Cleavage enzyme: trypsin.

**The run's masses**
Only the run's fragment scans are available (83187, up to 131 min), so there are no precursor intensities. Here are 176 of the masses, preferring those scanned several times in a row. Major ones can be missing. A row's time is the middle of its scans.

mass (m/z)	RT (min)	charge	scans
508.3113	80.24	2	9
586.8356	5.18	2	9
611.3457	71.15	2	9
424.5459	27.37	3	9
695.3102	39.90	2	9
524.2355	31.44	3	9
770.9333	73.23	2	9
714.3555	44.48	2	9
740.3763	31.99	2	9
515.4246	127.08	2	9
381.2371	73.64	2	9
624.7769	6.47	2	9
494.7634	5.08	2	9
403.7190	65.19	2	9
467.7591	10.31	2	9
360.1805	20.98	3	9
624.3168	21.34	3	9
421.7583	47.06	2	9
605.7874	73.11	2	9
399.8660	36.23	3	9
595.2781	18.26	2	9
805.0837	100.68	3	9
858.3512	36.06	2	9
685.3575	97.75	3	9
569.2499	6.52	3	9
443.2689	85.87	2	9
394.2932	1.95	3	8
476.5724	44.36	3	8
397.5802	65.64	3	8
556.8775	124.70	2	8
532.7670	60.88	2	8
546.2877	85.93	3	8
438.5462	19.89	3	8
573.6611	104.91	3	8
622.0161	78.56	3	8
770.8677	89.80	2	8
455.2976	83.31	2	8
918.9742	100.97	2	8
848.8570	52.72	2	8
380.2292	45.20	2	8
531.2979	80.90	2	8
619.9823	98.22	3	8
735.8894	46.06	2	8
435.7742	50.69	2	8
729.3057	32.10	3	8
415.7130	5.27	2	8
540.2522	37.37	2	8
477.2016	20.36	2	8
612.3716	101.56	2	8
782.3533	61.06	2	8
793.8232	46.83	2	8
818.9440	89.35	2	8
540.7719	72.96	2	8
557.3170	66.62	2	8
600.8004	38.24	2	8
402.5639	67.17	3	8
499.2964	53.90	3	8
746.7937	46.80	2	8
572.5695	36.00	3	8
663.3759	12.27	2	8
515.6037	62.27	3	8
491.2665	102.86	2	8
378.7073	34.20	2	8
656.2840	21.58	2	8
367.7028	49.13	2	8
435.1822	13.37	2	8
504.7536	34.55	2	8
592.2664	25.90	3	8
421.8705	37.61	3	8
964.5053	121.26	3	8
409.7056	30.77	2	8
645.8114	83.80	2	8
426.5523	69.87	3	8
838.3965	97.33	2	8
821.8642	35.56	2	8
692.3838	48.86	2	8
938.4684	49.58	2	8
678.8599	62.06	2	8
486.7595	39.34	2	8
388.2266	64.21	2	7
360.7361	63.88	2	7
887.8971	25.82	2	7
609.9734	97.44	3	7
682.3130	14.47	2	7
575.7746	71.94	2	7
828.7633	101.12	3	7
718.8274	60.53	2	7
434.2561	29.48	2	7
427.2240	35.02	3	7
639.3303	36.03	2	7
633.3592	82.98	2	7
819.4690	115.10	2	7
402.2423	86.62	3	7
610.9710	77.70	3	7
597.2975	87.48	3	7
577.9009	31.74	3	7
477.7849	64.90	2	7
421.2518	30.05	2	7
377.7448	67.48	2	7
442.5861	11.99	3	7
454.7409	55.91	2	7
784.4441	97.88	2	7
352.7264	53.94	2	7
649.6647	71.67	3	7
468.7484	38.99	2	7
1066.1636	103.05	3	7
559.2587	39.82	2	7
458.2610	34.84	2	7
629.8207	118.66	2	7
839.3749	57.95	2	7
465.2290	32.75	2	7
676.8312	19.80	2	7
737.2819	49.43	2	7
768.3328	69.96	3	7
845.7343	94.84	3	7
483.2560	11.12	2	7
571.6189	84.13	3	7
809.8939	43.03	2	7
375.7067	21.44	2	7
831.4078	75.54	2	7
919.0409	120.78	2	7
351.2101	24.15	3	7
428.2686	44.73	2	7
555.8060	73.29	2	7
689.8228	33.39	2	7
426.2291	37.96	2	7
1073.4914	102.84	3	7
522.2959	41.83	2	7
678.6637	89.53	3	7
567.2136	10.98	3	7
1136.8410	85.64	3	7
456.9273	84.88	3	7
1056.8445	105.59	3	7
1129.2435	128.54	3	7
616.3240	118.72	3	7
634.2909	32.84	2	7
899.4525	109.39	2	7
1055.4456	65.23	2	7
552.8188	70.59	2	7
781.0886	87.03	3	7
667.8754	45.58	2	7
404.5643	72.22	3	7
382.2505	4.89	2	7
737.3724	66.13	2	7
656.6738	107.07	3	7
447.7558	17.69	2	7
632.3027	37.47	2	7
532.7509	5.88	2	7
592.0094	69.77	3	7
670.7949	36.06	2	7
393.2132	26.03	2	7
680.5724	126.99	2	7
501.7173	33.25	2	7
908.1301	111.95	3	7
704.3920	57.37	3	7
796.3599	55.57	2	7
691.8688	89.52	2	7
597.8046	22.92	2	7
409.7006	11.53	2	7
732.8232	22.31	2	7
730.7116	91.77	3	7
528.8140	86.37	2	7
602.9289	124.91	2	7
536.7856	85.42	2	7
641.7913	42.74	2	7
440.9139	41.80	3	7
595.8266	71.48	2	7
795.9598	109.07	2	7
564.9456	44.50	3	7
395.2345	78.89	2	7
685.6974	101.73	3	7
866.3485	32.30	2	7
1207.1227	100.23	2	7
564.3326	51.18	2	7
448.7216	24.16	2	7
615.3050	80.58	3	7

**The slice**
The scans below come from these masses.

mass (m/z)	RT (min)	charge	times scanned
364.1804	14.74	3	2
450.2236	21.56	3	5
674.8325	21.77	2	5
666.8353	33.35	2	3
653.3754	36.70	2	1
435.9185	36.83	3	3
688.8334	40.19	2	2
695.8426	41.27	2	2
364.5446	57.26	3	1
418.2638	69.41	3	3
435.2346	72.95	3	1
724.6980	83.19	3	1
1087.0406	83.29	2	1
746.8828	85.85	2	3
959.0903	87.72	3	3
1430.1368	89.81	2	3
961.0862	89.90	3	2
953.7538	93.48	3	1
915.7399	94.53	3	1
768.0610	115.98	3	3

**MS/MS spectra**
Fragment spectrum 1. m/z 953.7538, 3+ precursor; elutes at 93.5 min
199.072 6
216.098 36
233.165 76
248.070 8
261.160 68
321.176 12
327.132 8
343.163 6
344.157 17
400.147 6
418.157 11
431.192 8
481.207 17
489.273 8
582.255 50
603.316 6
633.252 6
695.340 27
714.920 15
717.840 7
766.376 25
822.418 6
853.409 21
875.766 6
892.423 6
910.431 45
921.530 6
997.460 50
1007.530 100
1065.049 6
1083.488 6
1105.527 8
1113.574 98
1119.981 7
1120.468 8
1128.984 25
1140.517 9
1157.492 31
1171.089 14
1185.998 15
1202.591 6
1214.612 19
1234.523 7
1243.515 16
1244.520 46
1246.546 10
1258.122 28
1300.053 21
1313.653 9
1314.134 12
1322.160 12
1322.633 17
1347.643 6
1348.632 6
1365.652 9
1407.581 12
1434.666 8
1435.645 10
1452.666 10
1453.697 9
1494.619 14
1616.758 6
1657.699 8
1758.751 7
Peak annotations: a2 = 233.165, b2 = 261.160, y10 = 997.460, y5 = 582.255, y12 = 1244.520, y9 = 910.431, int. GSA = 216.098, y11 = 1157.492, y6 = 695.340, y7 = 766.376, y20²⁺ = 1128.984, y8 = 853.409, y23²⁺ = 1300.053, y4 = 481.207, y22²⁺ = 1243.515, y21²⁺ = 1185.998, y14 = 1494.619, y3 = 321.176, y13 = 1407.581, b12-NH3 = 1435.645, b12 = 1452.666, b11 = 1365.652, y20-NH3²⁺ = 1120.468, b12-H2O = 1434.666, int. SC(+57.02) = 248.070, b4 = 489.273, int. DNP = 327.132, y15 = 1657.699, y16 = 1758.751, y20-H2O²⁺ = 1119.981, y22-H2O²⁺ = 1234.523, b12-H2O²⁺ = 717.840, y9-H2O = 892.423, b10 = 1202.591, b5 = 603.316, b11-NH3 = 1348.632, b11-H2O = 1347.643, int. LDN = 343.163
Leading candidate: FLLDNPYTHTYSYSC(+57.02)SGSAITC(+57.02)SSK
Conf.: probable, 90%

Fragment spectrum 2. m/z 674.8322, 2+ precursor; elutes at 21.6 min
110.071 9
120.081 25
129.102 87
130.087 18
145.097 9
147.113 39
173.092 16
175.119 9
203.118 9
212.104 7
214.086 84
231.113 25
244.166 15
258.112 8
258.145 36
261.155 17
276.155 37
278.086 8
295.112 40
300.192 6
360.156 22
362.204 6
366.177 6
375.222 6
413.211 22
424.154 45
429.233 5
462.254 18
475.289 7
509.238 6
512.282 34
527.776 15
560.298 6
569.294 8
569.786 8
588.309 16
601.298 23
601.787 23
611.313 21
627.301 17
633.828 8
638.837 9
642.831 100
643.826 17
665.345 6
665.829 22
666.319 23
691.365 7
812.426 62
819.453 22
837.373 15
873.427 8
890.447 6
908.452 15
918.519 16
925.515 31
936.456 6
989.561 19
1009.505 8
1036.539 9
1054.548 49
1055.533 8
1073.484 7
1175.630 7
Peak annotations: precursor-CH4SO²⁺ = 642.831, y1-H2O = 129.102, y7 = 812.426, y9 = 1054.548, b3 = 424.154, b2 = 295.112, y1 = 147.113, y2 = 276.155, y2-H2O = 258.145, y4 = 512.282, y8 = 925.515, b2-CH4SO = 231.113, immonium F = 120.081, b10²⁺ = 601.787, precursor-NH3²⁺ = 666.319, y10²⁺ = 601.298, b3-CH4SO = 360.156, precursor-H2O²⁺ = 665.829, y3 = 413.211, y1-NH3 = 130.087, y5 = 627.301, y9²⁺ = 527.776, a8 = 908.452, b7 = 837.373, y9-H2O = 1036.539, immonium H = 110.071, y10-CH4SO²⁺ = 569.294, b9-CH4SO = 1009.505, int. VHE = 366.177, b8 = 936.456
Leading candidate: FM(+15.99)EIGKDVHEK
Conf.: confident, 99%

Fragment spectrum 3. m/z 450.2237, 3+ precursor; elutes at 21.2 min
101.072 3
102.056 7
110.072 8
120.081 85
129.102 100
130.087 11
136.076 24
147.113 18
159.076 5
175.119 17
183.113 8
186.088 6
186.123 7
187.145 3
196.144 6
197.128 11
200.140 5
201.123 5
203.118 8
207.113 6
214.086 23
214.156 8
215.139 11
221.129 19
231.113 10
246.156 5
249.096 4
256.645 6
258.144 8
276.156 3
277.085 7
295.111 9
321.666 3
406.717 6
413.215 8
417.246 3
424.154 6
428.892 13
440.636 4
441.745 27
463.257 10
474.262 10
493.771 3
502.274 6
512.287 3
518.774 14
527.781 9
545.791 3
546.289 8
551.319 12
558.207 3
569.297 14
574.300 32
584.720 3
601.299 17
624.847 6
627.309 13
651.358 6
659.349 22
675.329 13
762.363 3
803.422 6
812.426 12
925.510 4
Same neutral mass as scan 2, in a different charge state and at about the same time. Shared peaks include scan 2's y2, y3, y4, y5, y7, y8, y9²⁺ and y10²⁺.
Peak annotations: y1-H2O = 129.102, immonium F = 120.081, y1 = 147.113, y10²⁺ = 601.299, y10-CH4SO²⁺ = 569.297, y9-H2O²⁺ = 518.774, y5 = 627.309, precursor-CH4SO³⁺ = 428.892, y7 = 812.426, y1-NH3 = 130.087, b2-CH4SO = 231.113, y8²⁺ = 463.257, y9²⁺ = 527.781, b2 = 295.111, y3 = 413.215, immonium H = 110.072, y2-H2O = 258.144, immonium E = 102.056, y7²⁺ = 406.717, y3²⁺ = 207.113, b3 = 424.154, y4²⁺ = 256.645, y8 = 925.510, y2 = 276.156, y4 = 512.287
Leading candidate: FM(+15.99)EIGKDVHEK
Conf.: confident, 99%

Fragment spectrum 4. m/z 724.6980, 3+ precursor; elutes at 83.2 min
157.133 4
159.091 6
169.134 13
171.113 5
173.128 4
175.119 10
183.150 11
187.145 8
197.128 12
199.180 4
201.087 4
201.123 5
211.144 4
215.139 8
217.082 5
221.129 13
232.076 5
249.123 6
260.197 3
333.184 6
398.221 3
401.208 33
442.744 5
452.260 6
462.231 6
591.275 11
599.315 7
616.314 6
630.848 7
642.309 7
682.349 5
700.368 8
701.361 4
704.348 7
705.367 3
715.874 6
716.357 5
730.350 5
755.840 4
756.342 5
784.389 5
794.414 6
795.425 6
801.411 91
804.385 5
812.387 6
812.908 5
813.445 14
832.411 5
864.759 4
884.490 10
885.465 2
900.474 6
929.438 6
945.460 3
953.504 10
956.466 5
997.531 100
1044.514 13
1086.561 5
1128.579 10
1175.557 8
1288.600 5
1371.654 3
Peak annotations: y9 = 997.531, y7 = 801.411, y7²⁺ = 401.208, b8 = 813.445, int. PV-CO = 169.134, b10 = 1044.514, int. PV = 197.128, y5 = 591.275, int. PI-CO = 183.150, y1 = 175.119, b9 = 884.490, y10 = 1128.579, b11 = 1175.557, int. TI-CO = 187.145, int. TI = 215.139, b7 = 700.368, y6 = 704.348, b6 = 599.315, b8-H2O = 795.425, y8 = 900.474, y4 = 462.231, y3 = 333.184, b9²⁺ = 442.744, int. AC(+57.02) = 232.076, b7-H2O = 682.349, y7-NH3 = 784.389, int. VT = 201.123, y11 = 1288.600, int. VT-CO = 173.128, int. PI = 211.144, int. EA = 201.087, b13 = 1371.654, b8-H2O²⁺ = 398.221
Leading candidate: ANKADVTIAC(+57.02)MPVPIEEASR
Conf.: confident, 99%

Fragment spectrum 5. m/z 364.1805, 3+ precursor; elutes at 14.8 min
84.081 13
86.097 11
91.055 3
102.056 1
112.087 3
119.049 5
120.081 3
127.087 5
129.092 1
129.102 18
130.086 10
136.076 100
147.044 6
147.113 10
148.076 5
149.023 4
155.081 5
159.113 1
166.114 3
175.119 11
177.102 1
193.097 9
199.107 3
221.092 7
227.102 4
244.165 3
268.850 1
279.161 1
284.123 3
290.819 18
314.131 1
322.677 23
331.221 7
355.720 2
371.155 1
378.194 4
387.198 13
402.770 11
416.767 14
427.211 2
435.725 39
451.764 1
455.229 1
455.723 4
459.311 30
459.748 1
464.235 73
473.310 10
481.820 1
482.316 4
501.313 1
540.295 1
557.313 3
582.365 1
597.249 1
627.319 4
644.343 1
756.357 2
Peak annotations: immonium Y = 136.076, y8²⁺ = 464.235, y7²⁺ = 435.725, y5²⁺ = 322.677, y7³⁺ = 290.819, y6²⁺ = 387.198, y1 = 175.119, a2 = 193.097, b2 = 221.092, y2 = 331.221, int. GP = 155.081, int. GP-CO = 127.087, y6-H2O²⁺ = 378.194, y8-NH3²⁺ = 455.723, y5-NH3 = 627.319, int. PE = 227.102, int. PE-CO = 199.107, y2²⁺ = 166.114, y4 = 557.313, immonium R-NH3 = 112.087, int. GPE = 284.123, y7-NH3²⁺ = 427.211, y6-NH3 = 756.357, y4²⁺ = 279.161, y8-H2O²⁺ = 455.229, int. GPES = 371.155, immonium E = 102.056, y5 = 644.343
Leading candidate: YGPESPERR
Conf.: confident, 99%

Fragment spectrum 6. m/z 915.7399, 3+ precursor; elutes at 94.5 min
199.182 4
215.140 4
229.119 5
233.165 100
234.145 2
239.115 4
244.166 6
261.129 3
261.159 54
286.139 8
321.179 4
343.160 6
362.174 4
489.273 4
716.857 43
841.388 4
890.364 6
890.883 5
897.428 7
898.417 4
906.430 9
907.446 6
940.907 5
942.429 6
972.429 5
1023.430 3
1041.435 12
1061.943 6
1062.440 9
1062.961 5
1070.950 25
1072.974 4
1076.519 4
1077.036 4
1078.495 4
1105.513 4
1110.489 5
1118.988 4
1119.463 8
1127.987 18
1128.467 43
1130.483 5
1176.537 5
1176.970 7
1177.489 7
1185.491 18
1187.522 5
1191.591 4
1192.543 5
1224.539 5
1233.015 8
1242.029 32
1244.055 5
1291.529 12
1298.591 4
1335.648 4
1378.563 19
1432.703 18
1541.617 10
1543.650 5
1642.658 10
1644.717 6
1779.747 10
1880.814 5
Compared with scan 1, this peptide measures about 114.04 Da lighter. Recurring here: that scan's b2, b4 and y3. Shifted by that mass: scan 1's y12 to 1130.483, y15 to 1543.650, y16 to 1644.717.
Peak annotations: a2 = 233.165, b2 = 261.159, b24-NH3²⁺ = 1291.529, y22-H2O²⁺ = 1177.489, int. LDN = 343.160, y16 = 1644.717, y20-H2O²⁺ = 1062.961, y12 = 1130.483, y15 = 1543.650, y3 = 321.179, b4 = 489.273, int. PYT = 362.174, y19²⁺ = 1023.430, y2 = 234.145
Leading candidate: FLLDNPYTHTYSYSCSGSAITCSSK
Conf.: likely, 65%

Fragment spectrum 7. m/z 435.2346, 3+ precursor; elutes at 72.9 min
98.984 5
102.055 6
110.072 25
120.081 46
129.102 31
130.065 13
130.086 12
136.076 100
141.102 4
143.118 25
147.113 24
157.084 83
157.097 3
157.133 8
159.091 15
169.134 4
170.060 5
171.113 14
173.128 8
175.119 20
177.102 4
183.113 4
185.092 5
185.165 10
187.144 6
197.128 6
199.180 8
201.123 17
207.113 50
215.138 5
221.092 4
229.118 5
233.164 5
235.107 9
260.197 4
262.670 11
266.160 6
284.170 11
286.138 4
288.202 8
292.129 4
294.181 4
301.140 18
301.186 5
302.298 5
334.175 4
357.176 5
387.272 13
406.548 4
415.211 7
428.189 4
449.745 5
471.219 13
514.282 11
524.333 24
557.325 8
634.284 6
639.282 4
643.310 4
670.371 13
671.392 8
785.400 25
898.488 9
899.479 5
Peak annotations: immonium Y = 136.076, a2 = 207.113, y1-H2O = 129.102, immonium H = 110.072, y7 = 785.400, y1 = 147.113, y6 = 670.371, y1-NH3 = 130.086, y2 = 284.170, y4 = 514.282, y8 = 898.488, b2 = 235.107, y3 = 415.211, y2-H2O = 266.160, y8²⁺ = 449.745, int. IDG = 286.138, int. YGL = 334.175, b3 = 292.129
Leading candidate: AYGLIDGVVMHK at M+1
Conf.: confident, 99%

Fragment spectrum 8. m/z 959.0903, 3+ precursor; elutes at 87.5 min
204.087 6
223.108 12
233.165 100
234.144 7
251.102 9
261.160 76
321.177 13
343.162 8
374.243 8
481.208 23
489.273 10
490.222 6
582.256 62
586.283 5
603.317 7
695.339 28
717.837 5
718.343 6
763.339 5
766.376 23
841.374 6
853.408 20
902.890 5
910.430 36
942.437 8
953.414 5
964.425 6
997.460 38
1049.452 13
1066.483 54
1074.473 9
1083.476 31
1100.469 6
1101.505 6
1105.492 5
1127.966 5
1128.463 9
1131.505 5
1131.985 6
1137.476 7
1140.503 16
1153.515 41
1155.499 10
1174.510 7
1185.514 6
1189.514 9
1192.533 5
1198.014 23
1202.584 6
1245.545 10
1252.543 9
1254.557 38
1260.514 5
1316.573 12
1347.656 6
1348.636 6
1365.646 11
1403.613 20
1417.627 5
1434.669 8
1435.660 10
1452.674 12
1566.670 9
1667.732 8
Peak annotations: no ion series assigned
Leading candidate: no peptide assigned

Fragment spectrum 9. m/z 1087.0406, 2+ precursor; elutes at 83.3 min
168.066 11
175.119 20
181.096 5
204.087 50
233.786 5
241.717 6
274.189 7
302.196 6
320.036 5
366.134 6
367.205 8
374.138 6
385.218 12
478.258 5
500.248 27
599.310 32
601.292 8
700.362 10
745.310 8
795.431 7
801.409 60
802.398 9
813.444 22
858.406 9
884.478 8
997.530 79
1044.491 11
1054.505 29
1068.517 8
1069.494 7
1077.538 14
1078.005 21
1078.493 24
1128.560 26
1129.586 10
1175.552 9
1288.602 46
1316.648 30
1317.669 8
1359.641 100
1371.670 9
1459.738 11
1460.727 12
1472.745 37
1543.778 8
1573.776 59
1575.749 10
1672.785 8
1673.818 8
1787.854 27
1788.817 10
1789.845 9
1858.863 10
Peak annotations: y12 = 1359.641, y9 = 997.530, y7 = 801.409, y14 = 1573.776, y11 = 1288.602, b6 = 599.310, y16 = 1787.854, b5 = 500.248, y10 = 1128.560, b8 = 813.444, y1 = 175.119, precursor-H2O²⁺ = 1077.538, b4 = 385.218, b7 = 700.362, b13 = 1371.670, b11 = 1175.552, b4-H2O = 367.205, b9 = 884.478, b8-H2O = 795.431
Leading candidate: ANKADVTIAC(+57.02)MPVPIEEASR at M+1
Conf.: confident, 99%

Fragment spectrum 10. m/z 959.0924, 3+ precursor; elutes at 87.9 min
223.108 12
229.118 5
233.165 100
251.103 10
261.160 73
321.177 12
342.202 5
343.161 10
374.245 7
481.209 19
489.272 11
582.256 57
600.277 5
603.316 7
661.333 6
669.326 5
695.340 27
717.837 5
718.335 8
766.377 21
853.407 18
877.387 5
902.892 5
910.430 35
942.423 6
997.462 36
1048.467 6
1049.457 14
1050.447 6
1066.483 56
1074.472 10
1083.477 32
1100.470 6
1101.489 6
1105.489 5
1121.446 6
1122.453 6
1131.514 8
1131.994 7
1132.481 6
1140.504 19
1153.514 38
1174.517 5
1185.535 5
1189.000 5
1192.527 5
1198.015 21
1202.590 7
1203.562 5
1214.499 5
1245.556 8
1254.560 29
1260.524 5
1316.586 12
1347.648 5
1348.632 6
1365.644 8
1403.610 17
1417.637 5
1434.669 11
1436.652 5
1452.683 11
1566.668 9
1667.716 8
Peak annotations: no ion series assigned
Leading candidate: no reliable match

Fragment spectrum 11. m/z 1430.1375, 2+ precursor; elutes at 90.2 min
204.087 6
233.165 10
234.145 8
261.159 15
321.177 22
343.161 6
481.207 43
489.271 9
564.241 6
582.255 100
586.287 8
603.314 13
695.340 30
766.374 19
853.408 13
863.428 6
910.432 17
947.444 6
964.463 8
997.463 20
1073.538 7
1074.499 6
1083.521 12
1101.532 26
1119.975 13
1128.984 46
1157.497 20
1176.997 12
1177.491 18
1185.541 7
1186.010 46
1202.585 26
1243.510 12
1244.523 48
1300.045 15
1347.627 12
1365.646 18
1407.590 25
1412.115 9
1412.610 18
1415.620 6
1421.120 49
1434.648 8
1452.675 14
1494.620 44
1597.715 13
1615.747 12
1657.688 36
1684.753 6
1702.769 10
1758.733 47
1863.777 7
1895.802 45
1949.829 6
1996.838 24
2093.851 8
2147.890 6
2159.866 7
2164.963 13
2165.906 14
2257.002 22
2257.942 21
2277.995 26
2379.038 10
Same neutral mass as scan 1, at another charge, but 3 min earlier. Recurring here: that scan's y13, y14, y15, y16, y20²⁺, y21²⁺, y22²⁺ and y23²⁺.
Peak annotations: y5 = 582.255, precursor-H2O²⁺ = 1421.120, y12 = 1244.523, y16 = 1758.733, y20²⁺ = 1128.984, y21²⁺ = 1186.010, y17 = 1895.802, y14 = 1494.620, y4 = 481.207, y15 = 1657.688, y6 = 695.340, b20 = 2277.995, b9 = 1101.532, b10 = 1202.585, y13 = 1407.590, y18 = 1996.838, y3 = 321.177, y10 = 997.463, y11 = 1157.497, y7 = 766.374, y21-NH3²⁺ = 1177.491, b11 = 1365.646, y9 = 910.432, y23²⁺ = 1300.045, b2 = 261.159, b12 = 1452.675, y8 = 853.408, b13-H2O = 1597.715, b5 = 603.314, y20-H2O²⁺ = 1119.975, b13 = 1615.747, b11-H2O = 1347.627, y22²⁺ = 1243.510, b9-H2O = 1083.521, y21-H2O²⁺ = 1176.997, b21 = 2379.038, a2 = 233.165, b14 = 1702.769, b4 = 489.271, y2 = 234.145, b8 = 964.463, b12-H2O = 1434.648, b5-NH3 = 586.287, y19 = 2159.866, a9 = 1073.538, b10-NH3 = 1185.541, y5-H2O = 564.241, b14-H2O = 1684.753, b16 = 1949.829, int. LDN = 343.161, b19-NH3 = 2147.890, b8-NH3 = 947.444, b7 = 863.428
Leading candidate: FLLDNPYTHTYSYSC(+57.02)SGSAITC(+57.02)SSK
Conf.: confident, 99%

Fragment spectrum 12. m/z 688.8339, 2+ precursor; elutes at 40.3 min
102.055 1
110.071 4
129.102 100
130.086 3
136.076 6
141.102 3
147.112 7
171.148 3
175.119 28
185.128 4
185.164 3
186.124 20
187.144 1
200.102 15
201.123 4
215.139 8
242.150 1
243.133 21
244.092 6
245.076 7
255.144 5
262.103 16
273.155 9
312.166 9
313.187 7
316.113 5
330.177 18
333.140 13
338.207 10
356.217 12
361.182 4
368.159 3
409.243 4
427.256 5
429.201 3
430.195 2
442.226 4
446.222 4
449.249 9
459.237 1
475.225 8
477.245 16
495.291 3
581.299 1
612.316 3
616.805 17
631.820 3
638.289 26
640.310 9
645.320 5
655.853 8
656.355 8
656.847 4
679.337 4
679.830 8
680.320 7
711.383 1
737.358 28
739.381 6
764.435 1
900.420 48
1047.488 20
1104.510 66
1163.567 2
Peak annotations: y9 = 1104.510, y7 = 900.420, y6 = 737.358, y1 = 175.119, y5 = 638.289, int. GK = 186.124, y8 = 1047.488, b4 = 330.177, y10²⁺ = 616.805, b5 = 477.245, b3 = 273.155, b6 = 640.310, b4-H2O = 312.166, a5 = 449.249, precursor-H2O²⁺ = 679.830, y4 = 475.225, precursor-NH3²⁺ = 680.320, immonium Y = 136.076, b7 = 739.381, y11²⁺ = 645.320, b3-H2O = 255.144, y3 = 361.182, int. GFY = 368.159, a6 = 612.316, b5-H2O = 459.237, a7 = 711.383
Leading candidate: SGKGFYVYNADR
Conf.: confident, 99%

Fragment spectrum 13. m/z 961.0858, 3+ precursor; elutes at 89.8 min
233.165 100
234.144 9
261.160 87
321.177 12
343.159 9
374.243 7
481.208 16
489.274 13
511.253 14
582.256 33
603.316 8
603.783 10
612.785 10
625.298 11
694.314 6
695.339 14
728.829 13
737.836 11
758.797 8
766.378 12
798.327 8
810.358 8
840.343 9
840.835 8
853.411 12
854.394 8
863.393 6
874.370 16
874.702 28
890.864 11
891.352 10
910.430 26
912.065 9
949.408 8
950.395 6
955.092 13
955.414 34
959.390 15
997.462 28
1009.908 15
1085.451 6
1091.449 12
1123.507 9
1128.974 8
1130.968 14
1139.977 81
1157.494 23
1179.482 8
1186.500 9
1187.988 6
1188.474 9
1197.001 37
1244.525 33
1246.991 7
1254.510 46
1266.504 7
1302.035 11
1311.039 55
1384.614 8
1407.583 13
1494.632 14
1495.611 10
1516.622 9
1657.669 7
Peak annotations: no ion series assigned
Leading candidate: unidentified

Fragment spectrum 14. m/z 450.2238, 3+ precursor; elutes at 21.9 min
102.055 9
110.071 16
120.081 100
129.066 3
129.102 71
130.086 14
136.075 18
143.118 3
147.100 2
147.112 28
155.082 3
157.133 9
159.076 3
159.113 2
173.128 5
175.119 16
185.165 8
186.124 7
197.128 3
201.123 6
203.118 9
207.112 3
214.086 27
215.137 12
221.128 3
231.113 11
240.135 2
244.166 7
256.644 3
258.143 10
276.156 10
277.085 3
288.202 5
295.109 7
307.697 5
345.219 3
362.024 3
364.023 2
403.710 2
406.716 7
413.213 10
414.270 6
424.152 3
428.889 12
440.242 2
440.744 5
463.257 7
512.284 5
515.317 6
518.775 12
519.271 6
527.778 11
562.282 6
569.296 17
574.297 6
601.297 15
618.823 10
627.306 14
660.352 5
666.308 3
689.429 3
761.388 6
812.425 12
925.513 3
Same neutral mass as scan 2, at another charge and at about the same time. Recurring here: scan 2's y2, y3, y4, y5, y7, y8, y9²⁺ and y10²⁺.
Peak annotations: immonium F = 120.081, y1-H2O = 129.102, y1 = 147.112, y10-CH4SO²⁺ = 569.296, immonium H = 110.071, y10²⁺ = 601.297, y1-NH3 = 130.086, y5 = 627.306, y9-H2O²⁺ = 518.775, precursor-CH4SO³⁺ = 428.889, y7 = 812.425, b2-CH4SO = 231.113, y9²⁺ = 527.778, y2 = 276.156, y3 = 413.213, y2-H2O = 258.143, immonium E = 102.055, y8²⁺ = 463.257, int. GK = 186.124, y7²⁺ = 406.716, b2 = 295.109, y9-NH3²⁺ = 519.271, y4 = 512.284, int. M(+15.99)E = 277.085, y4²⁺ = 256.644, y3²⁺ = 207.112, b3 = 424.152, y8 = 925.513
Leading candidate: FM(+15.99)EIGKDVHEK
Conf.: confident, 99%

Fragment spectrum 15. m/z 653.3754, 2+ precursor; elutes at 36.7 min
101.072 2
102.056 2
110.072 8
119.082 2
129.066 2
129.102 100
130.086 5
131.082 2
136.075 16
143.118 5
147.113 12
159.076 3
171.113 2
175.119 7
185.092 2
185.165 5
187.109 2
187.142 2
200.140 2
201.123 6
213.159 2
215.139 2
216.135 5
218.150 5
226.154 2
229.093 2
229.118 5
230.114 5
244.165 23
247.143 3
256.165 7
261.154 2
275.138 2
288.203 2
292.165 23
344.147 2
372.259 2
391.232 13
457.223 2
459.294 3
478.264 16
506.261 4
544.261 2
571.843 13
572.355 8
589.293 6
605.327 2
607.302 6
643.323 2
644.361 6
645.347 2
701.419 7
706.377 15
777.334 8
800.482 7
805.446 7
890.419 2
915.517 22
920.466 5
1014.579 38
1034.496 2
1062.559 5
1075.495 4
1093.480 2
Peak annotations: y1-H2O = 129.102, y9 = 1014.579, y2 = 244.165, b2 = 292.165, y8 = 915.517, immonium Y = 136.075, a4 = 478.264, y10²⁺ = 571.843, b3 = 391.232, y1 = 147.113, y7 = 800.482, y6 = 701.419, int. LS = 201.123, precursor-H2O²⁺ = 644.361, y1-NH3 = 130.086, int. SK = 216.135, int. VE = 229.118, b4 = 506.261, y4 = 459.294, y2-H2O = 226.154, int. DVE = 344.147, b2-NH3 = 275.138, y3 = 372.259, b5 = 605.327, immonium E = 102.056
Leading candidate: YKVDVELSKPK
Conf.: confident, 99%

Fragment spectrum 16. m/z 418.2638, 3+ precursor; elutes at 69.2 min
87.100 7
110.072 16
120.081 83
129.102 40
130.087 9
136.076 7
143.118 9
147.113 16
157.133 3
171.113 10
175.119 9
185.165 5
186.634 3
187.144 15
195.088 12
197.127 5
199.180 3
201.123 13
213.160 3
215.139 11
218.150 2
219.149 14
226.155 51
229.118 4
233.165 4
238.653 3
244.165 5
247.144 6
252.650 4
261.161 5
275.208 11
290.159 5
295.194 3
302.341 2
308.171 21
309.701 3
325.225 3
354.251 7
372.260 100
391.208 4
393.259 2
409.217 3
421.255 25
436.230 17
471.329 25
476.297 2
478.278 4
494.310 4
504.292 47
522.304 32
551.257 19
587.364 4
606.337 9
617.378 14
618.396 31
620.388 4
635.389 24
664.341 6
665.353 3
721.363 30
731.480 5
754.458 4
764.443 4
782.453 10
Peak annotations: y3 = 372.260, immonium F = 120.081, int. PK = 226.155, b5-H2O = 504.292, y1-H2O = 129.102, b5 = 522.304, y5 = 618.396, b4 = 421.255, y4 = 471.329, b6 = 635.389, b3 = 308.171, y1 = 147.113, immonium H = 110.072, int. LT-CO = 187.144, int. FV-CO = 219.149, b6-H2O = 617.378, b2 = 195.088, int. LT = 215.139, y2 = 275.208, int. GI = 171.113, b7 = 782.453, int. GI-CO = 143.118, y1-NH3 = 130.087, y3-H2O = 354.251, int. FV = 247.144, int. VP = 197.127, b3-H2O = 290.159, int. LF = 261.161, y6 = 731.480, b7-H2O = 764.443, int. LF-CO = 233.165, b5-H2O²⁺ = 252.650, a7 = 754.458, a5 = 494.310, int. VPK = 325.225, y5²⁺ = 309.701, y3²⁺ = 186.634, a4 = 393.259
Leading candidate: HGILTLFVPKK
Conf.: confident, 99%

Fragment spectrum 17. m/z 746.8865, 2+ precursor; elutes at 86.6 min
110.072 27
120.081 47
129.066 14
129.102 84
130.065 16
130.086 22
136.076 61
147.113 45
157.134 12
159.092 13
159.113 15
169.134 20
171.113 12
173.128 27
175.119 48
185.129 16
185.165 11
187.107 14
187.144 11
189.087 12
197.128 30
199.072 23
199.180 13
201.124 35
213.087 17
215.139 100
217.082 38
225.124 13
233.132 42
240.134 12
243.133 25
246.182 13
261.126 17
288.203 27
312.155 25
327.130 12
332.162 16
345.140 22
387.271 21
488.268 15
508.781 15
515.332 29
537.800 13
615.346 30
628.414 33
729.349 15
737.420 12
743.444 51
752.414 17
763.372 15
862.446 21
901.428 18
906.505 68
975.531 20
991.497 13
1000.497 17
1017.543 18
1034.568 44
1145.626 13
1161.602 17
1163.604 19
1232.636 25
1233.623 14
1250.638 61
Peak annotations: a2 = 215.139, y7 = 906.505, immonium Y = 136.076, y10 = 1250.638, y6 = 743.444, y1 = 175.119, y8 = 1034.568, int. SE = 217.082, int. IS = 201.124, y5 = 628.414, y4 = 515.332, int. IS-CO = 173.128, y2 = 288.203, y10-H2O = 1232.636, b3-H2O = 312.155, b2 = 243.133, int. SE-H2O = 199.072, int. SEQ = 345.140, y3 = 387.271, y9 = 1163.604, y8-NH3 = 1017.543, y8-H2O²⁺ = 508.781, y10-NH3 = 1233.623, b2-H2O = 225.124, int. SE-CO = 189.087, int. SEQ-H2O = 327.130
Leading candidate: EISEQYDLQVLR
Conf.: confident, 99%

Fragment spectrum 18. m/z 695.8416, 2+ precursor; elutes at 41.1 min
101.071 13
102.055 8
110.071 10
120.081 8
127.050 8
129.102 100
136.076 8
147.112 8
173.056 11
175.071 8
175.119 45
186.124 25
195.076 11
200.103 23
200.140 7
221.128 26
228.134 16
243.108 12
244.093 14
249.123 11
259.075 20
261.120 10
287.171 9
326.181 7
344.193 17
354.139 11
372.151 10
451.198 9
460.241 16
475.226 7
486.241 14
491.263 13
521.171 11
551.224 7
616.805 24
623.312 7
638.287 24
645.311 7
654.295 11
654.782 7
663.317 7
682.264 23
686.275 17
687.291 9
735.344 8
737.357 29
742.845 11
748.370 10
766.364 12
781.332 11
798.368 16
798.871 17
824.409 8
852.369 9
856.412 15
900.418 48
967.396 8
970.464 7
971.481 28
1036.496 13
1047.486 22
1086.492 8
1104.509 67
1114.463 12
Peak annotations: no ion series assigned
Leading candidate: no confident match

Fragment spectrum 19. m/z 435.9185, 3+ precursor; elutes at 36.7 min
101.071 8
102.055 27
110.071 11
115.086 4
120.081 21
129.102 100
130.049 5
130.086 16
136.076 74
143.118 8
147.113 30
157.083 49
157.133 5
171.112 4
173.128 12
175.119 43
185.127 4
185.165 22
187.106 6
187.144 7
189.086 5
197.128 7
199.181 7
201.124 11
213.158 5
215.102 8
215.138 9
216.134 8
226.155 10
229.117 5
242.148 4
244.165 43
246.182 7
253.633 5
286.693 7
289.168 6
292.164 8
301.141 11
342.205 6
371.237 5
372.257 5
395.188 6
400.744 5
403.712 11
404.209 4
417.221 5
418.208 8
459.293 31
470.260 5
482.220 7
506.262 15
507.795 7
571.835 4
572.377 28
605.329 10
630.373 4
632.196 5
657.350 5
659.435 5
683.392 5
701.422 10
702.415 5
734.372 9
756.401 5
Same neutral mass as scan 15, in a different charge state and at about the same time. The peaks in common include scan 15's b4, b5, y1, y2, y3, y4, y6 and y10²⁺.
Peak annotations: y1-H2O = 129.102, immonium Y = 136.076, y2 = 244.165, y4 = 459.293, y1 = 147.113, y5 = 572.377, immonium E = 102.055, y1-NH3 = 130.086, b4 = 506.262, y2-H2O = 226.155, b5 = 605.329, y6 = 701.422, b6 = 734.372, b2 = 292.164, y9²⁺ = 507.795, y5²⁺ = 286.693, y6-H2O²⁺ = 342.205, b4²⁺ = 253.633, y3 = 372.257, y7²⁺ = 400.744, y10²⁺ = 571.835
Leading candidate: YKVDVELSKPK
Conf.: confident, 99%

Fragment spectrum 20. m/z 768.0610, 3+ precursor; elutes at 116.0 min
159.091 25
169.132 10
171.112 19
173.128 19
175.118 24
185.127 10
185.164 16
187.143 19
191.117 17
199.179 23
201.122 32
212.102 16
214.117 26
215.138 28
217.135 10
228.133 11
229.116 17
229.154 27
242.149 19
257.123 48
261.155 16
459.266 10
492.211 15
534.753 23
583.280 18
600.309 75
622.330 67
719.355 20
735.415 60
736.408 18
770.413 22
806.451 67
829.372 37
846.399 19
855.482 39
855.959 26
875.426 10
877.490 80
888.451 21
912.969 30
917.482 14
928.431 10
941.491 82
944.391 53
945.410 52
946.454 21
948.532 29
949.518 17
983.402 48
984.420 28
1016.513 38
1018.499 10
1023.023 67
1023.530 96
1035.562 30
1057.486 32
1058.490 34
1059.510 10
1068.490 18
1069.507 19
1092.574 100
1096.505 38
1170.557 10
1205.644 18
Peak annotations: y6 = 600.309, y10 = 944.391, b11 = 1016.513, y9 = 829.372, y11+i = 1058.490, y11 = 1057.486, b3 = 214.117, b9 = 846.399, y6-NH3 = 583.280, y2 = 261.155, y12 = 1170.557
Leading candidate: AAAIEGADFVALILDGGDPNGANK at M+3
Conf.: probable, 90%

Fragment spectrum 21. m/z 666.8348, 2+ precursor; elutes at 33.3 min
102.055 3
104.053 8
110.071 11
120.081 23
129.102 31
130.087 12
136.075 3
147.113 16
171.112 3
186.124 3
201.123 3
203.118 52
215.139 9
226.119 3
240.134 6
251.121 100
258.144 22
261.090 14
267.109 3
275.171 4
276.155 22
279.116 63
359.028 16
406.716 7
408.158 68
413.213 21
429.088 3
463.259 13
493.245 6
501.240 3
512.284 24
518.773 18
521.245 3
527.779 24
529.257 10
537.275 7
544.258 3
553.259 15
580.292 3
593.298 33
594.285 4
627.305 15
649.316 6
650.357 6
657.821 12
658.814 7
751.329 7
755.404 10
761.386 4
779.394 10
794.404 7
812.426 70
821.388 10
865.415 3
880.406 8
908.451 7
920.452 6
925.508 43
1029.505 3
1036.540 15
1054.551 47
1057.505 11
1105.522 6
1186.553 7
Compared with scan 3, this peptide measures about 15.99 Da lighter. The peaks in common include scan 3's y3, y4, y5, y7, y7²⁺, y8, y8²⁺ and y9²⁺. Moved by the same mass, divided by the ion's charge: that scan's b2 to 279.116, b3 to 408.158, y10²⁺ to 593.298.
Peak annotations: a2 = 251.121, y7 = 812.426, b3 = 408.158, b2 = 279.116, y9 = 1054.551, y8 = 925.508, y10²⁺ = 593.298, y1-H2O = 129.102, y9²⁺ = 527.779, y4 = 512.284, immonium F = 120.081, y2 = 276.155, y2-H2O = 258.144, y3 = 413.213, y9-H2O²⁺ = 518.773, y1 = 147.113, y9-H2O = 1036.540, y5 = 627.305, int. ME = 261.090, y8²⁺ = 463.259, y1-NH3 = 130.087, b9 = 1057.505, immonium H = 110.071, b9²⁺ = 529.257, b7 = 821.388, y6 = 755.404, immonium M = 104.053, y7²⁺ = 406.716, b10 = 1186.553, b8 = 920.452, a4 = 493.245, int. GK = 186.124, immonium E = 102.055, int. IG = 171.112, int. HE = 267.109, b4 = 521.245
Leading candidate: FMEIGKDVHEK
Conf.: confident, 99%

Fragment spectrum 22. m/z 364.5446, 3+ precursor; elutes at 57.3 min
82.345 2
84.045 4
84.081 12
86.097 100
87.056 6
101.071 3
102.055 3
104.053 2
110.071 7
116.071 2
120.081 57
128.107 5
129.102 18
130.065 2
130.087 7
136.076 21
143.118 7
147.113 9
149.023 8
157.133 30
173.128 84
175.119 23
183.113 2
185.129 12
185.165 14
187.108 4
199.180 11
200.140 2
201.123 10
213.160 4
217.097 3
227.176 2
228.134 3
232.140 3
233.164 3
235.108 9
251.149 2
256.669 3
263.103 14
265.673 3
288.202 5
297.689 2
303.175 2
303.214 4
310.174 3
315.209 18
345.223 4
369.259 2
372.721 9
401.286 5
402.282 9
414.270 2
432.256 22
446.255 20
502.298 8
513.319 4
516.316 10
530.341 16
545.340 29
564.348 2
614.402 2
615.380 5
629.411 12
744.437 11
Peak annotations: immonium L/I = 86.097, a2 = 173.128, immonium F = 120.081, y1 = 175.119, y7²⁺ = 446.255, y5²⁺ = 315.209, y4 = 530.341, int. FD = 263.103, y5 = 629.411, immonium K-NH3 = 84.081, y6 = 744.437, b2 = 201.123, y3 = 402.282, y6²⁺ = 372.721, int. FD-CO = 235.108, immonium Q-NH3 = 84.045, y2 = 303.214, y4-NH3 = 513.319, int. VQ = 228.134, y4²⁺ = 265.673, immonium Q = 101.071, b2-H2O = 183.113, int. VQ-CO = 200.140
Leading candidate: SIFDVQVKR
Conf.: possible, 50%
Other candidates: SLFDVQVKR - possible, 50%
I/L variants: identical fragment masses.

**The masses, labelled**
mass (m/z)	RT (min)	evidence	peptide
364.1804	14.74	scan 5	YGPESPERR
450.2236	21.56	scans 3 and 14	FM(+15.99)EIGKDVHEK
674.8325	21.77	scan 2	FM(+15.99)EIGKDVHEK
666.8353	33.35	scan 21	FMEIGKDVHEK
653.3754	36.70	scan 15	YKVDVELSKPK
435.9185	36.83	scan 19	YKVDVELSKPK
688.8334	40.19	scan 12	SGKGFYVYNADR
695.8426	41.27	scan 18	unassigned
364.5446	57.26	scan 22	SIFDVQVKR (I or L uncertain)
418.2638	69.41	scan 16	HGILTLFVPKK
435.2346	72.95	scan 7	AYGLIDGVVMHK at M+1
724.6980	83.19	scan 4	ANKADVTIAC(+57.02)MPVPIEEASR
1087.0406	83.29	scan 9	ANKADVTIAC(+57.02)MPVPIEEASR at M+1
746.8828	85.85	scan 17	EISEQYDLQVLR
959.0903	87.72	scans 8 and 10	unassigned
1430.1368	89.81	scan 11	FLLDNPYTHTYSYSC(+57.02)SGSAITC(+57.02)SSK
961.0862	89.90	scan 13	unassigned
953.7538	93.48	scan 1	FLLDNPYTHTYSYSC(+57.02)SGSAITC(+57.02)SSK
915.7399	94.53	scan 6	FLLDNPYTHTYSYSCSGSAITCSSK (uncertain)
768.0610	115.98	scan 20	AAAIEGADFVALILDGGDPNGANK at M+3